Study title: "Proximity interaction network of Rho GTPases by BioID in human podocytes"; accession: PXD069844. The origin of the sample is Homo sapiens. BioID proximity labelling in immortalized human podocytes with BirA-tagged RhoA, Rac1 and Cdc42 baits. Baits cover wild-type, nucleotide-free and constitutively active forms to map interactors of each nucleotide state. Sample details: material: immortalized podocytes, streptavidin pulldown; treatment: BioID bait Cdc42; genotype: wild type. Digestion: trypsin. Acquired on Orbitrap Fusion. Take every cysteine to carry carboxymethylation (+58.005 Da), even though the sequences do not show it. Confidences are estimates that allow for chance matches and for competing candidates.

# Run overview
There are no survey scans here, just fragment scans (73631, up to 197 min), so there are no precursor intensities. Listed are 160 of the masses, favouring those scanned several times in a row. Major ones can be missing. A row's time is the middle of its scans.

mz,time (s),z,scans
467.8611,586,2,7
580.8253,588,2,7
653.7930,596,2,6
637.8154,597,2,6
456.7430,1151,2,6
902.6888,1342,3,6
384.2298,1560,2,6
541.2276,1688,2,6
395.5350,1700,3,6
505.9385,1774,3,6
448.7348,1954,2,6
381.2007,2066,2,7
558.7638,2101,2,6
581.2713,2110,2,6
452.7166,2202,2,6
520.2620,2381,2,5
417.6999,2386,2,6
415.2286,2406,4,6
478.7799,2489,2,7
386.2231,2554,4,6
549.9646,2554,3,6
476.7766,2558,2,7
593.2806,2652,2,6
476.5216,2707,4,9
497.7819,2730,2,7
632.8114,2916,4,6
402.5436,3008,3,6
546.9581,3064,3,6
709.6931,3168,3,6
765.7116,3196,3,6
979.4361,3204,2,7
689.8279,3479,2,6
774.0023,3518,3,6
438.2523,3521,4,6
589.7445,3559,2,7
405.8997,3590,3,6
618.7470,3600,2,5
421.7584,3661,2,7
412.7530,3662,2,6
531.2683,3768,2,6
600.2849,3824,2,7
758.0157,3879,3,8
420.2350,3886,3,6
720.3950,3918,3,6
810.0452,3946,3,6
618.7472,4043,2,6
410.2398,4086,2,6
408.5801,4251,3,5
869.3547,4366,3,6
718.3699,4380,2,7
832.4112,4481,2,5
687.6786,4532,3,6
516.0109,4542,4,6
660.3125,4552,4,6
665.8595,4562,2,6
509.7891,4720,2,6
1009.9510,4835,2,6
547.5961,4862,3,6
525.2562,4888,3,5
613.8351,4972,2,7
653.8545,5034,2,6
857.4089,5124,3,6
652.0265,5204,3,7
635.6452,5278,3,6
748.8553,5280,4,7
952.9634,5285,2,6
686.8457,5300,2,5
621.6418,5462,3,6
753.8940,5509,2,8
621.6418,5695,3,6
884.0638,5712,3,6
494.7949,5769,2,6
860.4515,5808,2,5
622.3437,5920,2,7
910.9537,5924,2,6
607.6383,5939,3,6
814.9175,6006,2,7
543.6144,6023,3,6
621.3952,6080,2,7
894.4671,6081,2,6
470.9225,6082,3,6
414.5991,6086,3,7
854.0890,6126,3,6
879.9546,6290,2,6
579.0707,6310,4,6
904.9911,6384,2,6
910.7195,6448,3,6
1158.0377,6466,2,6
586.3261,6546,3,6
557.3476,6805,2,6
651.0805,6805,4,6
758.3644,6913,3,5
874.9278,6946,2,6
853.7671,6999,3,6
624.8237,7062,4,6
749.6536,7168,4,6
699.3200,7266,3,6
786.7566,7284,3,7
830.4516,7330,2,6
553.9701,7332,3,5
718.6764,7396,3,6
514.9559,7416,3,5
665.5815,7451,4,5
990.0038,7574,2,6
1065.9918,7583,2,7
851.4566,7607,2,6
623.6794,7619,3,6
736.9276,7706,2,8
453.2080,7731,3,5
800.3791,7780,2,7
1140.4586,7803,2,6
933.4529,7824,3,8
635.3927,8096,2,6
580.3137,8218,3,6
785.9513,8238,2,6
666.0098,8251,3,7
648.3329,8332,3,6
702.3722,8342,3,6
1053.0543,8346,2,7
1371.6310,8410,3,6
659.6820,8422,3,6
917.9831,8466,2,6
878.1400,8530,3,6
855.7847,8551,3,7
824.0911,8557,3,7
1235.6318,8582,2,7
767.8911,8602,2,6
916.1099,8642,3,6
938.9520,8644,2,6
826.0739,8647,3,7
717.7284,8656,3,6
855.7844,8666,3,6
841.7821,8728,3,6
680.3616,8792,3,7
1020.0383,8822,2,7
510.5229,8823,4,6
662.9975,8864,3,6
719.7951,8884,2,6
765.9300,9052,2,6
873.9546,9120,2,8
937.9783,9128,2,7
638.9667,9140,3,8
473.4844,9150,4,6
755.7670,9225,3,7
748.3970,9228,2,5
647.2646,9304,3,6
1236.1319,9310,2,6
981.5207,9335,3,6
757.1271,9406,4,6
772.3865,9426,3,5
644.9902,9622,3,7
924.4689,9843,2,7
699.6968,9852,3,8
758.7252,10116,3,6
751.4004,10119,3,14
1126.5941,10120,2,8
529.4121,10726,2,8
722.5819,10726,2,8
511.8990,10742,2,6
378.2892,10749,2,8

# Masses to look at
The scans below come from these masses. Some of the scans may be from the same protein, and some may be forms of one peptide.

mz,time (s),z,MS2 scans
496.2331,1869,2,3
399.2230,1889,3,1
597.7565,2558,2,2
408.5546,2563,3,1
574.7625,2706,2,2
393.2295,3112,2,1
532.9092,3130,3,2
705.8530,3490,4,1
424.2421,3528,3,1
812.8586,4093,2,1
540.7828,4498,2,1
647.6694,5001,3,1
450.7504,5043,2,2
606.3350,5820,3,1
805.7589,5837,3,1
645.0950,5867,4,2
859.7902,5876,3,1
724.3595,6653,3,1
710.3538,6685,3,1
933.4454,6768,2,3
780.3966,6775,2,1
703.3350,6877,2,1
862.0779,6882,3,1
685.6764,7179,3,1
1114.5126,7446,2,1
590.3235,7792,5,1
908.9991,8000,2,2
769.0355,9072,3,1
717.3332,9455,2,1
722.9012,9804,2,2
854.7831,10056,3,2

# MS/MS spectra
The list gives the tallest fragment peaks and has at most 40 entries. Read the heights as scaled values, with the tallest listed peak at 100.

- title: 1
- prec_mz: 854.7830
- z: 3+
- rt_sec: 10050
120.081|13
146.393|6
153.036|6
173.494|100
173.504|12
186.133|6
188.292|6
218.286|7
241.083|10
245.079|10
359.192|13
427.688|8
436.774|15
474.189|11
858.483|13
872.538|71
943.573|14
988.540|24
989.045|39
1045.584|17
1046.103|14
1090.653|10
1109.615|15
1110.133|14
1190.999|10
Assignment: DETGAIFIDRDPAAFAPILNFLR
Conf.: 90%
What each peak is:
120.081,immonium F
245.079,b2
436.774,y7++
474.189,b5
858.483,y15++
872.538,y7
943.573,y8
988.540,y17++
989.045,y17++ isotope
1090.653,y9

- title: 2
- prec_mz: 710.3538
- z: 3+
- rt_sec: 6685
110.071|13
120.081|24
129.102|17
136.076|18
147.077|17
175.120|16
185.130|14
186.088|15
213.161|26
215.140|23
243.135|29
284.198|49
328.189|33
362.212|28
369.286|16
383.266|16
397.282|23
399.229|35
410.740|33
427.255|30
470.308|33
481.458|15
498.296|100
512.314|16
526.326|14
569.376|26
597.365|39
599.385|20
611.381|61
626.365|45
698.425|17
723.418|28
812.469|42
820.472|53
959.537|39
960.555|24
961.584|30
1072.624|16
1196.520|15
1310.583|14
Assignment: SSCGSVLFHGYLPPPGIPSR
Conf.: 90%
What each peak is:
110.071,immonium H
120.081,immonium F
136.076,immonium Y
147.077,a2
175.120,y1
362.212,y7++
410.740,y8++
626.365,y6
723.418,y7
820.472,y8
1196.520,b11

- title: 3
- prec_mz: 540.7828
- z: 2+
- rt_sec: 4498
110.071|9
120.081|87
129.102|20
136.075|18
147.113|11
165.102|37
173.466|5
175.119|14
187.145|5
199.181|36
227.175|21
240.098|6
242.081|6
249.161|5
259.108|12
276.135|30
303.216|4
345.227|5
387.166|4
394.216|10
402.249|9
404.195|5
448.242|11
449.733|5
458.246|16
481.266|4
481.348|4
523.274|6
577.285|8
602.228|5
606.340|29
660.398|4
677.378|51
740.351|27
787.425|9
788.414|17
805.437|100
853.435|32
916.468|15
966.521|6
Assignment: FQQAGFNLR
Conf.: 99%
What each peak is:
120.081,immonium F
175.119,y1
259.108,b2-NH3
276.135,b2
387.166,b3-NH3
402.249,y3
404.195,b3
606.340,y5
677.378,y6
788.414,y7-NH3
805.437,y7
916.468,y8-NH3
Looks chimeric with: LLIYETEAK/2 at m/z 540.30, with y1 147.113, b2 227.175, y4 448.242, y5 577.285, y6 740.351, y7 853.435, y8 966.521

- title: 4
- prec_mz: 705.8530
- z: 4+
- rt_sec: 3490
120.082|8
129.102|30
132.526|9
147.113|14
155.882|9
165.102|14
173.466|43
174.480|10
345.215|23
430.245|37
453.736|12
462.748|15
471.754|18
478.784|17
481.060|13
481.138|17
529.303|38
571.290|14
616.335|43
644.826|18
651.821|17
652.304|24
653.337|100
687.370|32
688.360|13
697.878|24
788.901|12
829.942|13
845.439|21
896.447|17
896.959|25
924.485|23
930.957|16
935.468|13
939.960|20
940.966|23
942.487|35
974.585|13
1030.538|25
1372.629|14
Assignment: KKVPYLASSPSTSDGGTDSPGTASPSPTK
Conf.: 90%
What each peak is:
129.102,b2++
147.113,y1
345.215,y3
462.748,y10-H2O++
471.754,y10++
478.784,b9-H2O++
529.303,y5
616.335,y6
651.821,y14++
687.370,y7
829.942,b17-H2O++
845.439,y9
896.447,b18++
924.485,y10-H2O
930.957,b19-H2O++
939.960,b19++
942.487,y10
974.585,b9

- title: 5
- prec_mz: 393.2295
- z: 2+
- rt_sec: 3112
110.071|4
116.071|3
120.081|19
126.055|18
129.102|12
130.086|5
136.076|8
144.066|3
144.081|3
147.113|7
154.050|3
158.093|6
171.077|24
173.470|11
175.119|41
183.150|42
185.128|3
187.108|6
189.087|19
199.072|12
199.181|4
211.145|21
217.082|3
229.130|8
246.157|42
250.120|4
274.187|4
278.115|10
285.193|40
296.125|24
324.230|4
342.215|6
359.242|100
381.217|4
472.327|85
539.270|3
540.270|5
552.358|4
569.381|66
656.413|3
Assignment: ESPLLAR
Conf.: 99%
What each peak is:
158.093,y1-NH3
175.119,y1
183.150,internal PL-CO
185.128,internal LA
189.087,a2
199.072,b2-H2O
211.145,internal PL
217.082,b2
229.130,y2-NH3
246.157,y2
285.193,y5++
296.125,b3-H2O
324.230,internal PLL
342.215,y3-NH3
359.242,y3
472.327,y4
552.358,y5-NH3
569.381,y5
656.413,y6

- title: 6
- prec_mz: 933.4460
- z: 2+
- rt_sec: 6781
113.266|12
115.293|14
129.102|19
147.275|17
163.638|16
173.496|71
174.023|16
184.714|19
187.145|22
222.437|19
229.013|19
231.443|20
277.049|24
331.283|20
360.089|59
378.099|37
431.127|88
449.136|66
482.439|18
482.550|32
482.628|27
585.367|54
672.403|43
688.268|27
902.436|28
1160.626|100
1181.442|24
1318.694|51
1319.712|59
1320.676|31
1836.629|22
Assignment: CDTAVGTPDYISPEVLK
Conf.: 90%
What each peak is:
129.102,y1-H2O
277.049,b2
360.089,b3-H2O
378.099,b3
431.127,b4-H2O
449.136,b4
585.367,y5
672.403,y6
688.268,b7-H2O
1160.626,y10
1318.694,y12

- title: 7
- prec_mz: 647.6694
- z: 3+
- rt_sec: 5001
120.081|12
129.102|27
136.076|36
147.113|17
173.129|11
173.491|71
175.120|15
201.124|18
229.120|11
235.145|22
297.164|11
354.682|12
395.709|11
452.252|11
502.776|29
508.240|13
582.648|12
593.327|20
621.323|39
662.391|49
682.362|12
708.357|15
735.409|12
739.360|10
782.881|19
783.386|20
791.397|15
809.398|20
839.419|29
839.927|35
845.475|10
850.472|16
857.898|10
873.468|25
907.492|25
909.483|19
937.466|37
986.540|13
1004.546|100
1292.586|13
Assignment: FRGM(ox)ISTQPGSTPLASFK
Conf.: 99%
What each peak is:
120.081,immonium F
129.102,y1-H2O
147.113,y1
173.129,internal IS-CO
201.124,internal IS
354.682,b6++
452.252,y4
502.776,y10++
508.240,b4
593.327,a5
621.323,b5
662.391,y6
708.357,b6
791.397,b7-H2O
809.398,b7
850.472,y8
873.468,b8-CH4SO
907.492,y9
937.466,b8
986.540,y10-H2O
1004.546,y10

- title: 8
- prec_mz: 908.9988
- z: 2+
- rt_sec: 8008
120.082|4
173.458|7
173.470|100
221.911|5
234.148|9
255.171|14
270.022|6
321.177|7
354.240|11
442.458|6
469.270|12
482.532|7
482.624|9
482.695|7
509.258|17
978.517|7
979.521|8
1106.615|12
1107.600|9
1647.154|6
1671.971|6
Assignment: (fo)-IIVDELKQEVISTSSK
Conf.: 85%
Other candidates: another sequence or form - 15%
What each peak is:
234.148,y2
255.171,b2
321.177,y3
354.240,b3
469.270,b4
509.258,y5
978.517,y9
979.521,y9 isotope
1106.615,y10

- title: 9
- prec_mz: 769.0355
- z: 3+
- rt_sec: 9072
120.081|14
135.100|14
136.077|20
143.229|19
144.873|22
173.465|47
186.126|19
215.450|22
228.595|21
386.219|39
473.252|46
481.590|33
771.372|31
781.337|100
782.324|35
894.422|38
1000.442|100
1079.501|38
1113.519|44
Assignment: (fo)-HLYTLDGGDIINALCFSPNR
Conf.: 30%
Other candidates: another sequence or form - 70%
What each peak is:
120.081,immonium F
136.077,immonium Y
386.219,y3
473.252,y4
771.372,b6
781.337,y6
894.422,y7
1000.442,b9
1079.501,y9
1113.519,b10

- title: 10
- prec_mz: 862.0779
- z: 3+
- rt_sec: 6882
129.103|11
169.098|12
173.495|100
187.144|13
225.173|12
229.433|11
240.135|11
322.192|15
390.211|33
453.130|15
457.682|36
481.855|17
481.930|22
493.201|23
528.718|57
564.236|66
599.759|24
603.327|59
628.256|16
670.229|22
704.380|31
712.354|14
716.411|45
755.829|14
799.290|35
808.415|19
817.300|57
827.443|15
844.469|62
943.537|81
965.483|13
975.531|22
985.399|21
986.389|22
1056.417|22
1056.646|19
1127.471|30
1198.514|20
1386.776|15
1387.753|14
Assignment: (ac)-AGGHCGSFPAAAAGSGEIVQLNVGGTR
Conf.: 99%
What each peak is:
169.098,internal PA
240.135,internal PAA
390.211,y4
457.682,b9++
493.201,b10++
528.718,b11++
564.236,b12++
599.759,b13++
603.327,y6
628.256,b14++
670.229,b7
716.411,y7
799.290,b8-H2O
817.300,b8
827.443,y8-NH3
844.469,y8
943.537,y9
985.399,b10
1056.417,b11
1127.471,b12
1198.514,b13

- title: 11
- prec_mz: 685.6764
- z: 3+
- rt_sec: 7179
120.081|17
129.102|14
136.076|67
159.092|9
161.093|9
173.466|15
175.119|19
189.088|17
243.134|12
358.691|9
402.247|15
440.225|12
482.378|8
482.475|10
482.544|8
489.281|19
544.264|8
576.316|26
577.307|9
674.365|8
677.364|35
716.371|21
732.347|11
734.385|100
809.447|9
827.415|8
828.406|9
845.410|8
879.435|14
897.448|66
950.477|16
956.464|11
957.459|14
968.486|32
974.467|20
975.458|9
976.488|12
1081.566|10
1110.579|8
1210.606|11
Assignment: TSVSGNWIEIAYGTSSGAVR
Conf.: 99%
What each peak is:
136.076,immonium Y
159.092,immonium W
161.093,a2
175.119,y1
189.088,b2
243.134,internal IE
358.691,y8-H2O++
402.247,y4
440.225,y9-H2O++
489.281,y5
576.316,y6
677.364,y7
716.371,y8-H2O
732.347,b7
734.385,y8
827.415,b8-H2O
828.406,b8-NH3
845.410,b8
879.435,y9-H2O
897.448,y9
950.477,y10-H2O
956.464,b9-H2O
957.459,b9-H2O isotope
968.486,y10
974.467,b9
1081.566,y11
1210.606,y12

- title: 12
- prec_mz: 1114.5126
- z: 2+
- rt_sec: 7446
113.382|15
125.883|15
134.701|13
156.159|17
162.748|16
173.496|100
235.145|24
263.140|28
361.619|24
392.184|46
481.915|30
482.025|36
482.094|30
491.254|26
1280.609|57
Assignment: VYEVVNEDPETAFCTLANR
Conf.: 60%
Other candidates: another sequence or form - 40%
What each peak is:
235.145,a2
263.140,b2
392.184,b3
491.254,b4
1280.609,y11

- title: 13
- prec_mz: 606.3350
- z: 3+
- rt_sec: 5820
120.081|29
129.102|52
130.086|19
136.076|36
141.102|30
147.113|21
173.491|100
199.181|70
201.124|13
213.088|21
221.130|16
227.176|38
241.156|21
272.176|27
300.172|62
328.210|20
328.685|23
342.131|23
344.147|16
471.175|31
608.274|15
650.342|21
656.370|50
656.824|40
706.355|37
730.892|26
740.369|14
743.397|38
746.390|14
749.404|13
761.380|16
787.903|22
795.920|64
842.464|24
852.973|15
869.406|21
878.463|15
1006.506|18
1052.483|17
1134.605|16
Assignment: IIVDELKQEVIS(fo)TSSK
Conf.: 25%
Other candidates: IIVDELKQEVISTS(fo)SK - 25%; IIVDELKQEVISTSS(fo)K - 25%; IIVDELKQEVIST(fo)SSK - 10%
Too few site-determining ions to place the modification firmly.
What each peak is (best match):
129.102,y1-H2O
130.086,y1-NH3
147.113,y1
199.181,a2
227.176,b2
344.147,internal VDE
650.342,y6
746.390,y13++
749.404,y7
795.920,y14++
878.463,y8
1006.506,y9
1134.605,y10

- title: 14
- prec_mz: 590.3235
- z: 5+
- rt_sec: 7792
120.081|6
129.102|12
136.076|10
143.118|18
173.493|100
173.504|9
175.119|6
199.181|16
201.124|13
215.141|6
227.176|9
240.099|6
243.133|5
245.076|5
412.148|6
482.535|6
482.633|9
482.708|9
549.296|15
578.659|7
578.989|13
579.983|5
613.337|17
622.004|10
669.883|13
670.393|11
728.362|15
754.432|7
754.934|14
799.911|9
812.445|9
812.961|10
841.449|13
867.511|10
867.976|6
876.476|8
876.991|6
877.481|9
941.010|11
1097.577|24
Assignment: LEVLTNLANETNIPTVLREFQTYIR
Conf.: 60%
Other candidates: another sequence or form - 40%
What each peak is:
120.081,immonium F
136.076,immonium Y
175.119,y1
215.141,a2
243.133,b2
613.337,y9++
1097.577,b10

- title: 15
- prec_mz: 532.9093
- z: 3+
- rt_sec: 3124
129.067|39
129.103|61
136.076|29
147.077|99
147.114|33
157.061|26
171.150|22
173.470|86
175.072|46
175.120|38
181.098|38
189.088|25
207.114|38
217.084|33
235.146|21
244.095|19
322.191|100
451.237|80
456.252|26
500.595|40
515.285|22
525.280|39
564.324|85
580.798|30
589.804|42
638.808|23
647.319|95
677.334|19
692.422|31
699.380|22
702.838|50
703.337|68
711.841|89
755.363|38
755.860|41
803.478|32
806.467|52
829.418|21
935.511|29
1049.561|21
Assignment: SSEDENENKIEFR
Conf.: 99%
What each peak is:
147.077,a2
157.061,b2-H2O
175.072,b2
175.120,y1
189.088,internal SE-CO
217.084,internal SE
244.095,internal EN
322.191,y2
451.237,y3
525.280,y8++
564.324,y4
580.798,y9-H2O++
589.804,y9++
638.808,y10-NH3++
647.319,y10++
692.422,y5
702.838,y11-H2O++
703.337,y11-H2O++ isotope
711.841,y11++
755.363,y12++
755.860,y12++ isotope
806.467,y6
935.511,y7
1049.561,y8

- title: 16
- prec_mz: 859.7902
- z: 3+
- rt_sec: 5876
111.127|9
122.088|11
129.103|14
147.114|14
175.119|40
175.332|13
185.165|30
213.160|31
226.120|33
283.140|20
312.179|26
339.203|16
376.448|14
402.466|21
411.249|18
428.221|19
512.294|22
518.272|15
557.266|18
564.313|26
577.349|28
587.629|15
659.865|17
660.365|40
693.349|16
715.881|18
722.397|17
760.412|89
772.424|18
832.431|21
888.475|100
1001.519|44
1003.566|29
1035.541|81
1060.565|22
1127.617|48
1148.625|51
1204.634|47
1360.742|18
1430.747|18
Assignment: VIVQHPETVGSGPQLFQTFTVHR
Conf.: 99%
What each peak is:
175.119,y1
185.165,a2
213.160,b2
226.120,internal PQ
283.140,internal GPQ
312.179,y2
339.203,internal PQL
411.249,y3
512.294,y4
518.272,y8++
577.349,b5
715.881,y12++
760.412,y6
888.475,y7
1003.566,b9
1035.541,y8
1060.565,b10
1148.625,y9
1204.634,b12
1430.747,y12

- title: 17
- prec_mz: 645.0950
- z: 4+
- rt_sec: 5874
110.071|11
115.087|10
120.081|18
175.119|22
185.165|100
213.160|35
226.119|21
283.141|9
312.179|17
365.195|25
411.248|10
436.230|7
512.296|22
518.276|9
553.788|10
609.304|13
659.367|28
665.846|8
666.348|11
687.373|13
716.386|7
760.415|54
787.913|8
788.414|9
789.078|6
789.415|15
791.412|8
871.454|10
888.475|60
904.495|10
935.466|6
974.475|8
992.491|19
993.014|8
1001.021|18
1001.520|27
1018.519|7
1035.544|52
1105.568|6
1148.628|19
The same neutral mass as scan 16, at another charge and at about the same time. The peaks in common include scan 16's y2, y3, y4, y6, y7, y8, y8++ and y9.
Assignment: VIVQHPETVGSGPQLFQTFTVHR
Conf.: 99%
What each peak is:
110.071,immonium H
120.081,immonium F
175.119,y1
185.165,a2
213.160,b2
226.119,internal PQ
283.141,internal GPQ
312.179,y2
365.195,internal VQH
411.248,y3
436.230,y7-NH3++
512.296,y4
518.276,y8++
659.367,y5
687.373,y11++
760.415,y6
787.913,y14++
788.414,y14++ isotope
789.078,y21+++
789.415,y21+++ isotope
871.454,y7-NH3
888.475,y7
904.495,b8
1001.021,y18++
1001.520,y18++ isotope
1018.519,y8-NH3
1035.544,y8
1148.628,y9

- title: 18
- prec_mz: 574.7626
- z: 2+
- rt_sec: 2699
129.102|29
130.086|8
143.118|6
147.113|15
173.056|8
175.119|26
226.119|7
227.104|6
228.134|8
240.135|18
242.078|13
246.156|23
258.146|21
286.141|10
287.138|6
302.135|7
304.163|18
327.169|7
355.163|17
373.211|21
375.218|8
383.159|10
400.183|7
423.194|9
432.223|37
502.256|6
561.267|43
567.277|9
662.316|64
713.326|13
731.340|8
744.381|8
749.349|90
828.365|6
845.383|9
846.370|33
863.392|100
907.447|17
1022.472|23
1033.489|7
Assignment: N(deam)GLNSTEGEAR
Conf.: 98%
What each peak is:
173.056,b2
175.119,y1
228.134,internal LN
246.156,y2
258.146,a3
286.141,b3
383.159,b4-NH3
400.183,b4
423.194,y8-H2O++
432.223,y4
561.267,y5
662.316,y6
731.340,y7-H2O
749.349,y7
845.383,y8-H2O
846.370,y8-NH3
863.392,y8
1033.489,y10

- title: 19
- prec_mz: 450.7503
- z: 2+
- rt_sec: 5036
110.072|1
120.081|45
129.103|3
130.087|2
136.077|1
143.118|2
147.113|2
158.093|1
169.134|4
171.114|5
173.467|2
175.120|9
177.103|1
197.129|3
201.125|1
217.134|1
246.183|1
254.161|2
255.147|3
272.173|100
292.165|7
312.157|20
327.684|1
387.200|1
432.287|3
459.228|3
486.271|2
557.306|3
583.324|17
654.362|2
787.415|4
Assignment: LGFPVDPR
Conf.: 99%
What each peak is:
120.081,immonium F
143.118,a2
158.093,y1-NH3
169.134,internal PV-CO
171.114,b2
175.120,y1
197.129,internal PV
254.161,y2-H2O
255.147,y2-NH3
272.173,y2
292.165,y5++
312.157,internal PVD
387.200,y3
459.228,internal FPVD
486.271,y4
583.324,y5
787.415,y7

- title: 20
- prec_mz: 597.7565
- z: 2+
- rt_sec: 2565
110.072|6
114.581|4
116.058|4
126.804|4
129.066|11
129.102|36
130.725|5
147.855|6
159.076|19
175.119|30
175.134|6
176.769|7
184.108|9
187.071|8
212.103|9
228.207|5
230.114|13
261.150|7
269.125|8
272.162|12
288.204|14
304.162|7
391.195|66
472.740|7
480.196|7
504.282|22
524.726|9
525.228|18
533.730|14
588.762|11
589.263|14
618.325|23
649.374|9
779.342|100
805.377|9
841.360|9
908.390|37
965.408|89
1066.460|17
Assignment: GATGECNISER
Conf.: 99%
What each peak is:
129.066,b2
159.076,internal TG
175.119,y1
187.071,internal GE
212.103,b3-H2O
230.114,b3
269.125,b4-H2O
304.162,y2
391.195,y3
504.282,y4
524.726,y9-H2O++
533.730,y9++
588.762,prec-H2O++
589.263,prec-H2O++ isotope
618.325,y5
779.342,y6
908.390,y7
965.408,y8
1066.460,y9

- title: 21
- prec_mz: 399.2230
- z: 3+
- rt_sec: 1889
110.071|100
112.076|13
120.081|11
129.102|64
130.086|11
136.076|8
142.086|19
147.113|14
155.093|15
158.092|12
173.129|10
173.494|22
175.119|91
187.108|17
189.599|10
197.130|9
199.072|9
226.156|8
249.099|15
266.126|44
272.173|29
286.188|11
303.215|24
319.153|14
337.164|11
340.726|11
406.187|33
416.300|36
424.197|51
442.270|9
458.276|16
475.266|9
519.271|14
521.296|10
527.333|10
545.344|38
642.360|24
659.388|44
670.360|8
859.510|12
Assignment: HQASINELKR
Conf.: 99%
What each peak is:
110.071,immonium H
158.092,y1-NH3
175.119,y1
249.099,b2-NH3
266.126,b2
286.188,y2-NH3
303.215,y2
319.153,b3-H2O
337.164,b3
406.187,b4-H2O
416.300,y3
424.197,b4
519.271,b5-H2O
521.296,y9-NH3++
527.333,y4-H2O
545.344,y4
642.360,y5-NH3
659.388,y5
859.510,y7

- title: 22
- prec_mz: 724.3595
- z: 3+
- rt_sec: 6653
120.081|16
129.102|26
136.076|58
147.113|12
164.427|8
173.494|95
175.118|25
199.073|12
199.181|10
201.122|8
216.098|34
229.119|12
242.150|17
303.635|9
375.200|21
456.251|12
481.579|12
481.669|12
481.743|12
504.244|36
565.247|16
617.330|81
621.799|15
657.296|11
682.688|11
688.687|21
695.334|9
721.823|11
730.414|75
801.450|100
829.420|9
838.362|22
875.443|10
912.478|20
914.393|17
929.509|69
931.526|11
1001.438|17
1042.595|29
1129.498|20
Assignment: SQTDKDYYQLQAILEAER
Conf.: 99%
What each peak is:
136.076,immonium Y
175.118,y1
199.073,b2-NH3
216.098,b2
242.150,internal QL
375.200,y3
456.251,y8-H2O++
504.244,y4
565.247,b9++
617.330,y5
730.414,y6
801.450,y7
838.362,b7
912.478,y8-NH3
929.509,y8
1042.595,y9

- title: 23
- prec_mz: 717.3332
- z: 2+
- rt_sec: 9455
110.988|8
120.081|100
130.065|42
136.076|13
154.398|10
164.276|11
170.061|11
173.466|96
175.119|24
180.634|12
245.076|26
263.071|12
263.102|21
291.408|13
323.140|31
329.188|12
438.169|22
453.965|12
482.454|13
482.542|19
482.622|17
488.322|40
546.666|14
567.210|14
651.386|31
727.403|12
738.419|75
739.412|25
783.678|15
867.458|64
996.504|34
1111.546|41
Assignment: (fo)-FFDEESYSLLR
Conf.: 85%
Other candidates: another sequence or form - 15%
What each peak is:
120.081,immonium F
136.076,immonium Y
175.119,y1
245.076,internal DE
263.102,internal FD
323.140,b2
438.169,b3
488.322,y4
567.210,b4
651.386,y5
738.419,y6
867.458,y7
996.504,y8
1111.546,y9

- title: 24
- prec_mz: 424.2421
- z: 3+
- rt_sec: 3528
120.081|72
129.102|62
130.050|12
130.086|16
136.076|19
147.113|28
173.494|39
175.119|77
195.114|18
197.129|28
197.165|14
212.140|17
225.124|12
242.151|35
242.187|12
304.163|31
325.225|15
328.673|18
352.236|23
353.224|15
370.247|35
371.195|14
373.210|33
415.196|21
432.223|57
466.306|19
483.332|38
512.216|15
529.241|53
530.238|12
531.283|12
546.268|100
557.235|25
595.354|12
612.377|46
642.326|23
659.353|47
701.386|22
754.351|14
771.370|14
Assignment: KLQLELNQER
Conf.: 99%
What each peak is:
175.119,y1
242.151,internal LQ
242.187,b2
304.163,y2
352.236,b3-H2O
353.224,b3-NH3
370.247,b3
371.195,internal QLE
415.196,y3-NH3
432.223,y3
466.306,b4-NH3
483.332,b4
529.241,y4-NH3
546.268,y4
595.354,b5-NH3
612.377,b5
642.326,y5-NH3
659.353,y5
771.370,y6-NH3

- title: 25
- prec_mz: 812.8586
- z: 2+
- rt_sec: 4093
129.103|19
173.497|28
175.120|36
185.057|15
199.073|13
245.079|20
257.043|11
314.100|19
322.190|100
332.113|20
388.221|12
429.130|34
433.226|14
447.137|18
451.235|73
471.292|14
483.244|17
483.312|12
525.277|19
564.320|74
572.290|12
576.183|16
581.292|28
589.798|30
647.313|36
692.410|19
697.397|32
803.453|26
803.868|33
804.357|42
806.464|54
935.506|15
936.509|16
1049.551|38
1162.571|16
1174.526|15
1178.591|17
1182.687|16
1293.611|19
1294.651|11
Against scan 15, this peptide measures about 28.00 Da heavier. Recurring here: scan 15's y4, y5, y6, y7, y8, y8++, y9++ and y10++.
Assignment: (fo)-SSEDENENKIEFR
Conf.: 90%
What each peak is:
175.120,y1
185.057,b2-H2O
245.079,internal ED
314.100,b3-H2O
322.190,y2
332.113,b3
429.130,b4-H2O
433.226,y3-H2O
447.137,b4
451.235,y3
525.277,y8++
564.320,y4
576.183,b5
581.292,y9-NH3++
589.798,y9++
647.313,y10++
692.410,y5
803.868,prec-H2O++
804.357,prec-NH3++
806.464,y6
935.506,y7
936.509,y7 isotope
1049.551,y8
1178.591,y9
1293.611,y10

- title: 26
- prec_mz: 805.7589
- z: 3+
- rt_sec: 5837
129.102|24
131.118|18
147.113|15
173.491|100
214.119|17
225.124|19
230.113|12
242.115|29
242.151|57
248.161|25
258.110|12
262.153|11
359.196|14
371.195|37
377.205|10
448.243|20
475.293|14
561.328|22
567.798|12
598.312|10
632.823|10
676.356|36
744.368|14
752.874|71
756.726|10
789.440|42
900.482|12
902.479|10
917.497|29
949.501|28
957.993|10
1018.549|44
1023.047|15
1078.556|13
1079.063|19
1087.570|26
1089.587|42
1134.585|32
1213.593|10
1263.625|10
Assignment: IQELQNEKETLATQLDLAETK
Conf.: 99%
What each peak is:
129.102,y1-H2O
147.113,y1
225.124,b2-NH3
230.113,internal TQ
242.151,b2
248.161,y2
258.110,internal QE
359.196,y3-H2O
371.195,b3
377.205,y3
448.243,y4
561.328,y5
676.356,y6
789.440,y7
900.482,y8-NH3
902.479,y16++
917.497,y8
957.993,y17-NH3++
1018.549,y9
1023.047,y18++
1078.556,y19-H2O++
1079.063,y19-NH3++
1087.570,y19++
1089.587,y10

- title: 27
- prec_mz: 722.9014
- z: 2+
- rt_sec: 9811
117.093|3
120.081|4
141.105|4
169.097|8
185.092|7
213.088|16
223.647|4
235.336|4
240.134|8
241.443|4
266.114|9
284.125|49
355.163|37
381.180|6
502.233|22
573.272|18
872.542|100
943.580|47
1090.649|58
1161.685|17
Compared with scan 1, the neutral mass is about 1117.54 Da lighter. The peaks in common include that scan's y7, y8 and y9.
Assignment: DPAAFAPILNFLR
Conf.: 90%
What each peak is:
120.081,immonium F
141.105,internal PA-CO
169.097,internal PA
185.092,a2
213.088,b2
240.134,internal PAA
266.114,b3-H2O
284.125,b3
355.163,b4
502.233,b5
573.272,b6
872.542,y7
943.580,y8
1090.649,y9
1161.685,y10

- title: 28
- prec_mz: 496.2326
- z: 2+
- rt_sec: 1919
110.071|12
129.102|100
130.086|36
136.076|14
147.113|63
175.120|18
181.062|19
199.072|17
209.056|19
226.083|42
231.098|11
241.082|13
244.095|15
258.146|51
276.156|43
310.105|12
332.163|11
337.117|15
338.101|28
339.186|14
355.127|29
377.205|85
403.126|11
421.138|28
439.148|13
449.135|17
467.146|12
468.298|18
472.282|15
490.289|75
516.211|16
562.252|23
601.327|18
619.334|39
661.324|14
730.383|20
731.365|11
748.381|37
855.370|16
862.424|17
Assignment: ENEELTEK
Conf.: 99%
What each peak is:
129.102,y1-H2O
130.086,y1-NH3
147.113,y1
226.083,b2-H2O
231.098,internal TE
244.095,b2
258.146,y2-H2O
276.156,y2
355.127,b3-H2O
377.205,y3
472.282,y4-H2O
490.289,y4
601.327,y5-H2O
619.334,y5
748.381,y6
862.424,y7

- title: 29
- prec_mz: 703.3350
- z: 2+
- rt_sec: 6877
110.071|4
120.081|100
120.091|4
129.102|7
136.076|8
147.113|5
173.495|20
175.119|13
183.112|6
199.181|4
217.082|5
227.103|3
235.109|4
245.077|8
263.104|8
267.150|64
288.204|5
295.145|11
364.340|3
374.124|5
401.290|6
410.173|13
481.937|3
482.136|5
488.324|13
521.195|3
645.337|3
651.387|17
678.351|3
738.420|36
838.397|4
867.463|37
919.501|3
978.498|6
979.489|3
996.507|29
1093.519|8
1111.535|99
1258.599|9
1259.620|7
Relative to scan 23, the neutral mass is about 28.00 Da lighter. Shared peaks include scan 23's y1, y4, y5, y6, y7, y8 and y9. Shifted by that mass: scan 23's b2 to 295.145, b3 to 410.173.
Assignment: FFDEESYSLLR
Conf.: 99%
What each peak is:
120.081,immonium F
136.076,immonium Y
175.119,y1
217.082,internal ES
235.109,internal FD-CO
245.077,internal DE
263.104,internal FD
267.150,a2
288.204,y2
295.145,b2
374.124,internal DEE
401.290,y3
410.173,b3
488.324,y4
521.195,internal FDEE
651.387,y5
738.420,y6
867.463,y7
978.498,y8-H2O
979.489,y8-NH3
996.507,y8
1093.519,y9-H2O
1111.535,y9
1258.599,y10

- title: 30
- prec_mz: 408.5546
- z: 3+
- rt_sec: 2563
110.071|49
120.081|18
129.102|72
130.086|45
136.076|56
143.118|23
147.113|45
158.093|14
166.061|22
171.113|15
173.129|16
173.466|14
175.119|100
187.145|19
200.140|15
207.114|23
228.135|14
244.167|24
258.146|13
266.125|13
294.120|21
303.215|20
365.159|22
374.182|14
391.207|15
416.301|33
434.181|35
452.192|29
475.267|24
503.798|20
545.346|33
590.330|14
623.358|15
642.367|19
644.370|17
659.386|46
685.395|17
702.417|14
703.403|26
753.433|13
Relative to scan 21, this peptide measures about 27.99 Da heavier. The peaks in common include scan 21's y1, y2, y3, y4 and y5. Shifted by that mass: scan 21's b2 to 294.120, b3 to 365.159, b4 to 452.192.
Assignment: (fo)-HQASINELKR
Conf.: 90%
What each peak is:
110.071,immonium H
158.093,y1-NH3
166.061,b1
175.119,y1
200.140,y3-NH3++
228.135,internal IN
266.125,a2
294.120,b2
303.215,y2
365.159,b3
416.301,y3
434.181,b4-H2O
452.192,b4
545.346,y4
642.367,y5-NH3
659.386,y5

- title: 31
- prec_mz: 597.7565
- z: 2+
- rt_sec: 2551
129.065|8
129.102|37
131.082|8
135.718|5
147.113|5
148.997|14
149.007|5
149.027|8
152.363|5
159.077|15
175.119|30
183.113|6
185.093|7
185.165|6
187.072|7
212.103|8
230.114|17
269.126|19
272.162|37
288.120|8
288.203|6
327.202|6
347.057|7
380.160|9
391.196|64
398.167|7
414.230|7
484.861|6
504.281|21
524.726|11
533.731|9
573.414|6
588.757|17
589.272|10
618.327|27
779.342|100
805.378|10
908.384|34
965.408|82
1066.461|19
The same precursor as scan 20 and at about the same time. Recurring here: scan 20's y3, y4, y5, y6, y7, y8, y9 and y9++.
Assignment: GATGECNISER
Conf.: 99%
What each peak is:
129.065,b2
131.082,internal TG-CO
159.077,internal TG
175.119,y1
187.072,internal GE
212.103,b3-H2O
230.114,b3
269.126,b4-H2O
288.120,internal TGE
391.196,y3
398.167,b5-H2O
504.281,y4
524.726,y9-H2O++
533.731,y9++
588.757,prec-H2O++
618.327,y5
779.342,y6
908.384,y7
965.408,y8
1066.461,y9

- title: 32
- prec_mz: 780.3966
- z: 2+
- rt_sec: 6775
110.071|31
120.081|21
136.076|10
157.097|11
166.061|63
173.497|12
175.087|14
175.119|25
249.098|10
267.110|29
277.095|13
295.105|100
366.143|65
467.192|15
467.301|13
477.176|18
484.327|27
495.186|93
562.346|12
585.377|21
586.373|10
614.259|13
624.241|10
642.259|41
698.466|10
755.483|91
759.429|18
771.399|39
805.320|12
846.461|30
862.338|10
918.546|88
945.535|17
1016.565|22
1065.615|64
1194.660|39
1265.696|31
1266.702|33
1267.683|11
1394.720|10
Assignment: (fo)-HEAEFYGITPLVR
Conf.: 90%
What each peak is:
110.071,immonium H
120.081,immonium F
136.076,immonium Y
166.061,b1
175.119,y1
267.110,a2
277.095,b2-H2O
295.105,b2
366.143,b3
467.192,a4
467.301,y4-NH3
477.176,b4-H2O
484.327,y4
495.186,b4
585.377,y5
614.259,a5
624.241,b5-H2O
642.259,b5
698.466,y6
755.483,y7
771.399,prec-H2O++
805.320,b6
862.338,b7
918.546,y8
1065.615,y9
1194.660,y10
1265.696,y11
1266.702,y11 isotope

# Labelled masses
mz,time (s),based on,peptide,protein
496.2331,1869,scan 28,ENEELTEK,ROCK1
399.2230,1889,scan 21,HQASINELKR,EPB41L1
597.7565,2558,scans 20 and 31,GATGECNISER,KCTD3
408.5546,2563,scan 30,(fo)-HQASINELKR,EPB41L1
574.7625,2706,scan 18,N(deam)GLNSTEGEAR,KCTD3
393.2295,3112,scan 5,ESPLLAR,KCTD3 (or a close relative)
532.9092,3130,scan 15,SSEDENENKIEFR,KCTD3
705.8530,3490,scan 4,KKVPYLASSPSTSDGGTDSPGTASPSPTK,KCTD3
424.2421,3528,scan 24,KLQLELNQER,ROCK1
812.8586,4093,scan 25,(fo)-SSEDENENKIEFR,KCTD3
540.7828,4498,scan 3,FQQAGFNLR,USP16
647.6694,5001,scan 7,FRGM(ox)ISTQPGSTPLASFK,KCTD3 (or a close relative)
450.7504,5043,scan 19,LGFPVDPR,KCTD3
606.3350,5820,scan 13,IIVDELKQEVIS(fo)TSSK (site uncertain),RACK1
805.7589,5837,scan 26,IQELQNEKETLATQLDLAETK,ROCK1
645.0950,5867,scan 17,VIVQHPETVGSGPQLFQTFTVHR,KCTD3 (or a close relative)
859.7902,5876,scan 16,VIVQHPETVGSGPQLFQTFTVHR,KCTD3 (or a close relative)
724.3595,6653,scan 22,SQTDKDYYQLQAILEAER,ROCK1
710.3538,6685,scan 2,SSCGSVLFHGYLPPPGIPSR,KCTD3
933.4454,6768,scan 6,CDTAVGTPDYISPEVLK,ROCK1 (or a close relative)
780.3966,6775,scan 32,(fo)-HEAEFYGITPLVR,KCTD3
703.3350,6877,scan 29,FFDEESYSLLR,SSR4
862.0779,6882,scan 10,(ac)-AGGHCGSFPAAAAGSGEIVQLNVGGTR,KCTD3
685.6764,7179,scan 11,TSVSGNWIEIAYGTSSGAVR,KCTD3
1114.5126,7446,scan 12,VYEVVNEDPETAFCTLANR (uncertain),"USP16, if the peptide is right"
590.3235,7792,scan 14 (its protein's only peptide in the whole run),LEVLTNLANETNIPTVLREFQTYIR (uncertain),"AP3B2, if the peptide is right (rests on one peptide)"
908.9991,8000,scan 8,(fo)-IIVDELKQEVISTSSK,RACK1
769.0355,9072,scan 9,(fo)-HLYTLDGGDIINALCFSPNR (only a guess),"RACK1, if the peptide is right"
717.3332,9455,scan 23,(fo)-FFDEESYSLLR,SSR4
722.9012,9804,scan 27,DPAAFAPILNFLR,KCTD3
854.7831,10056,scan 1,DETGAIFIDRDPAAFAPILNFLR,KCTD3

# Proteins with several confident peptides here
- Scans 1, 2, 4, 5, 7, 10, 11, 15, 16, 17, 18, 19, 20, 25, 27, 31 and 32: 14 peptides of BTB/POZ domain-containing protein KCTD3 (KCTD3, Q9Y597). These scans cover residues 2-28, 57-79, 95-107, 118-137, 150-160, 178-185, 379-421, 452-469, 652-658, 699-709, 742-754 and 768-796 of its 815 residues. 3 of the peptides could also come from a close relative.
- Scans 6, 22, 24, 26 and 28: 5 peptides of Rho-associated protein kinase 1 (ROCK1, Q13464). These scans cover residues 231-247, 597-614, 878-898, 958-965 and 1036-1045 of its 1354 residues. 1 of the peptides could also come from a close relative.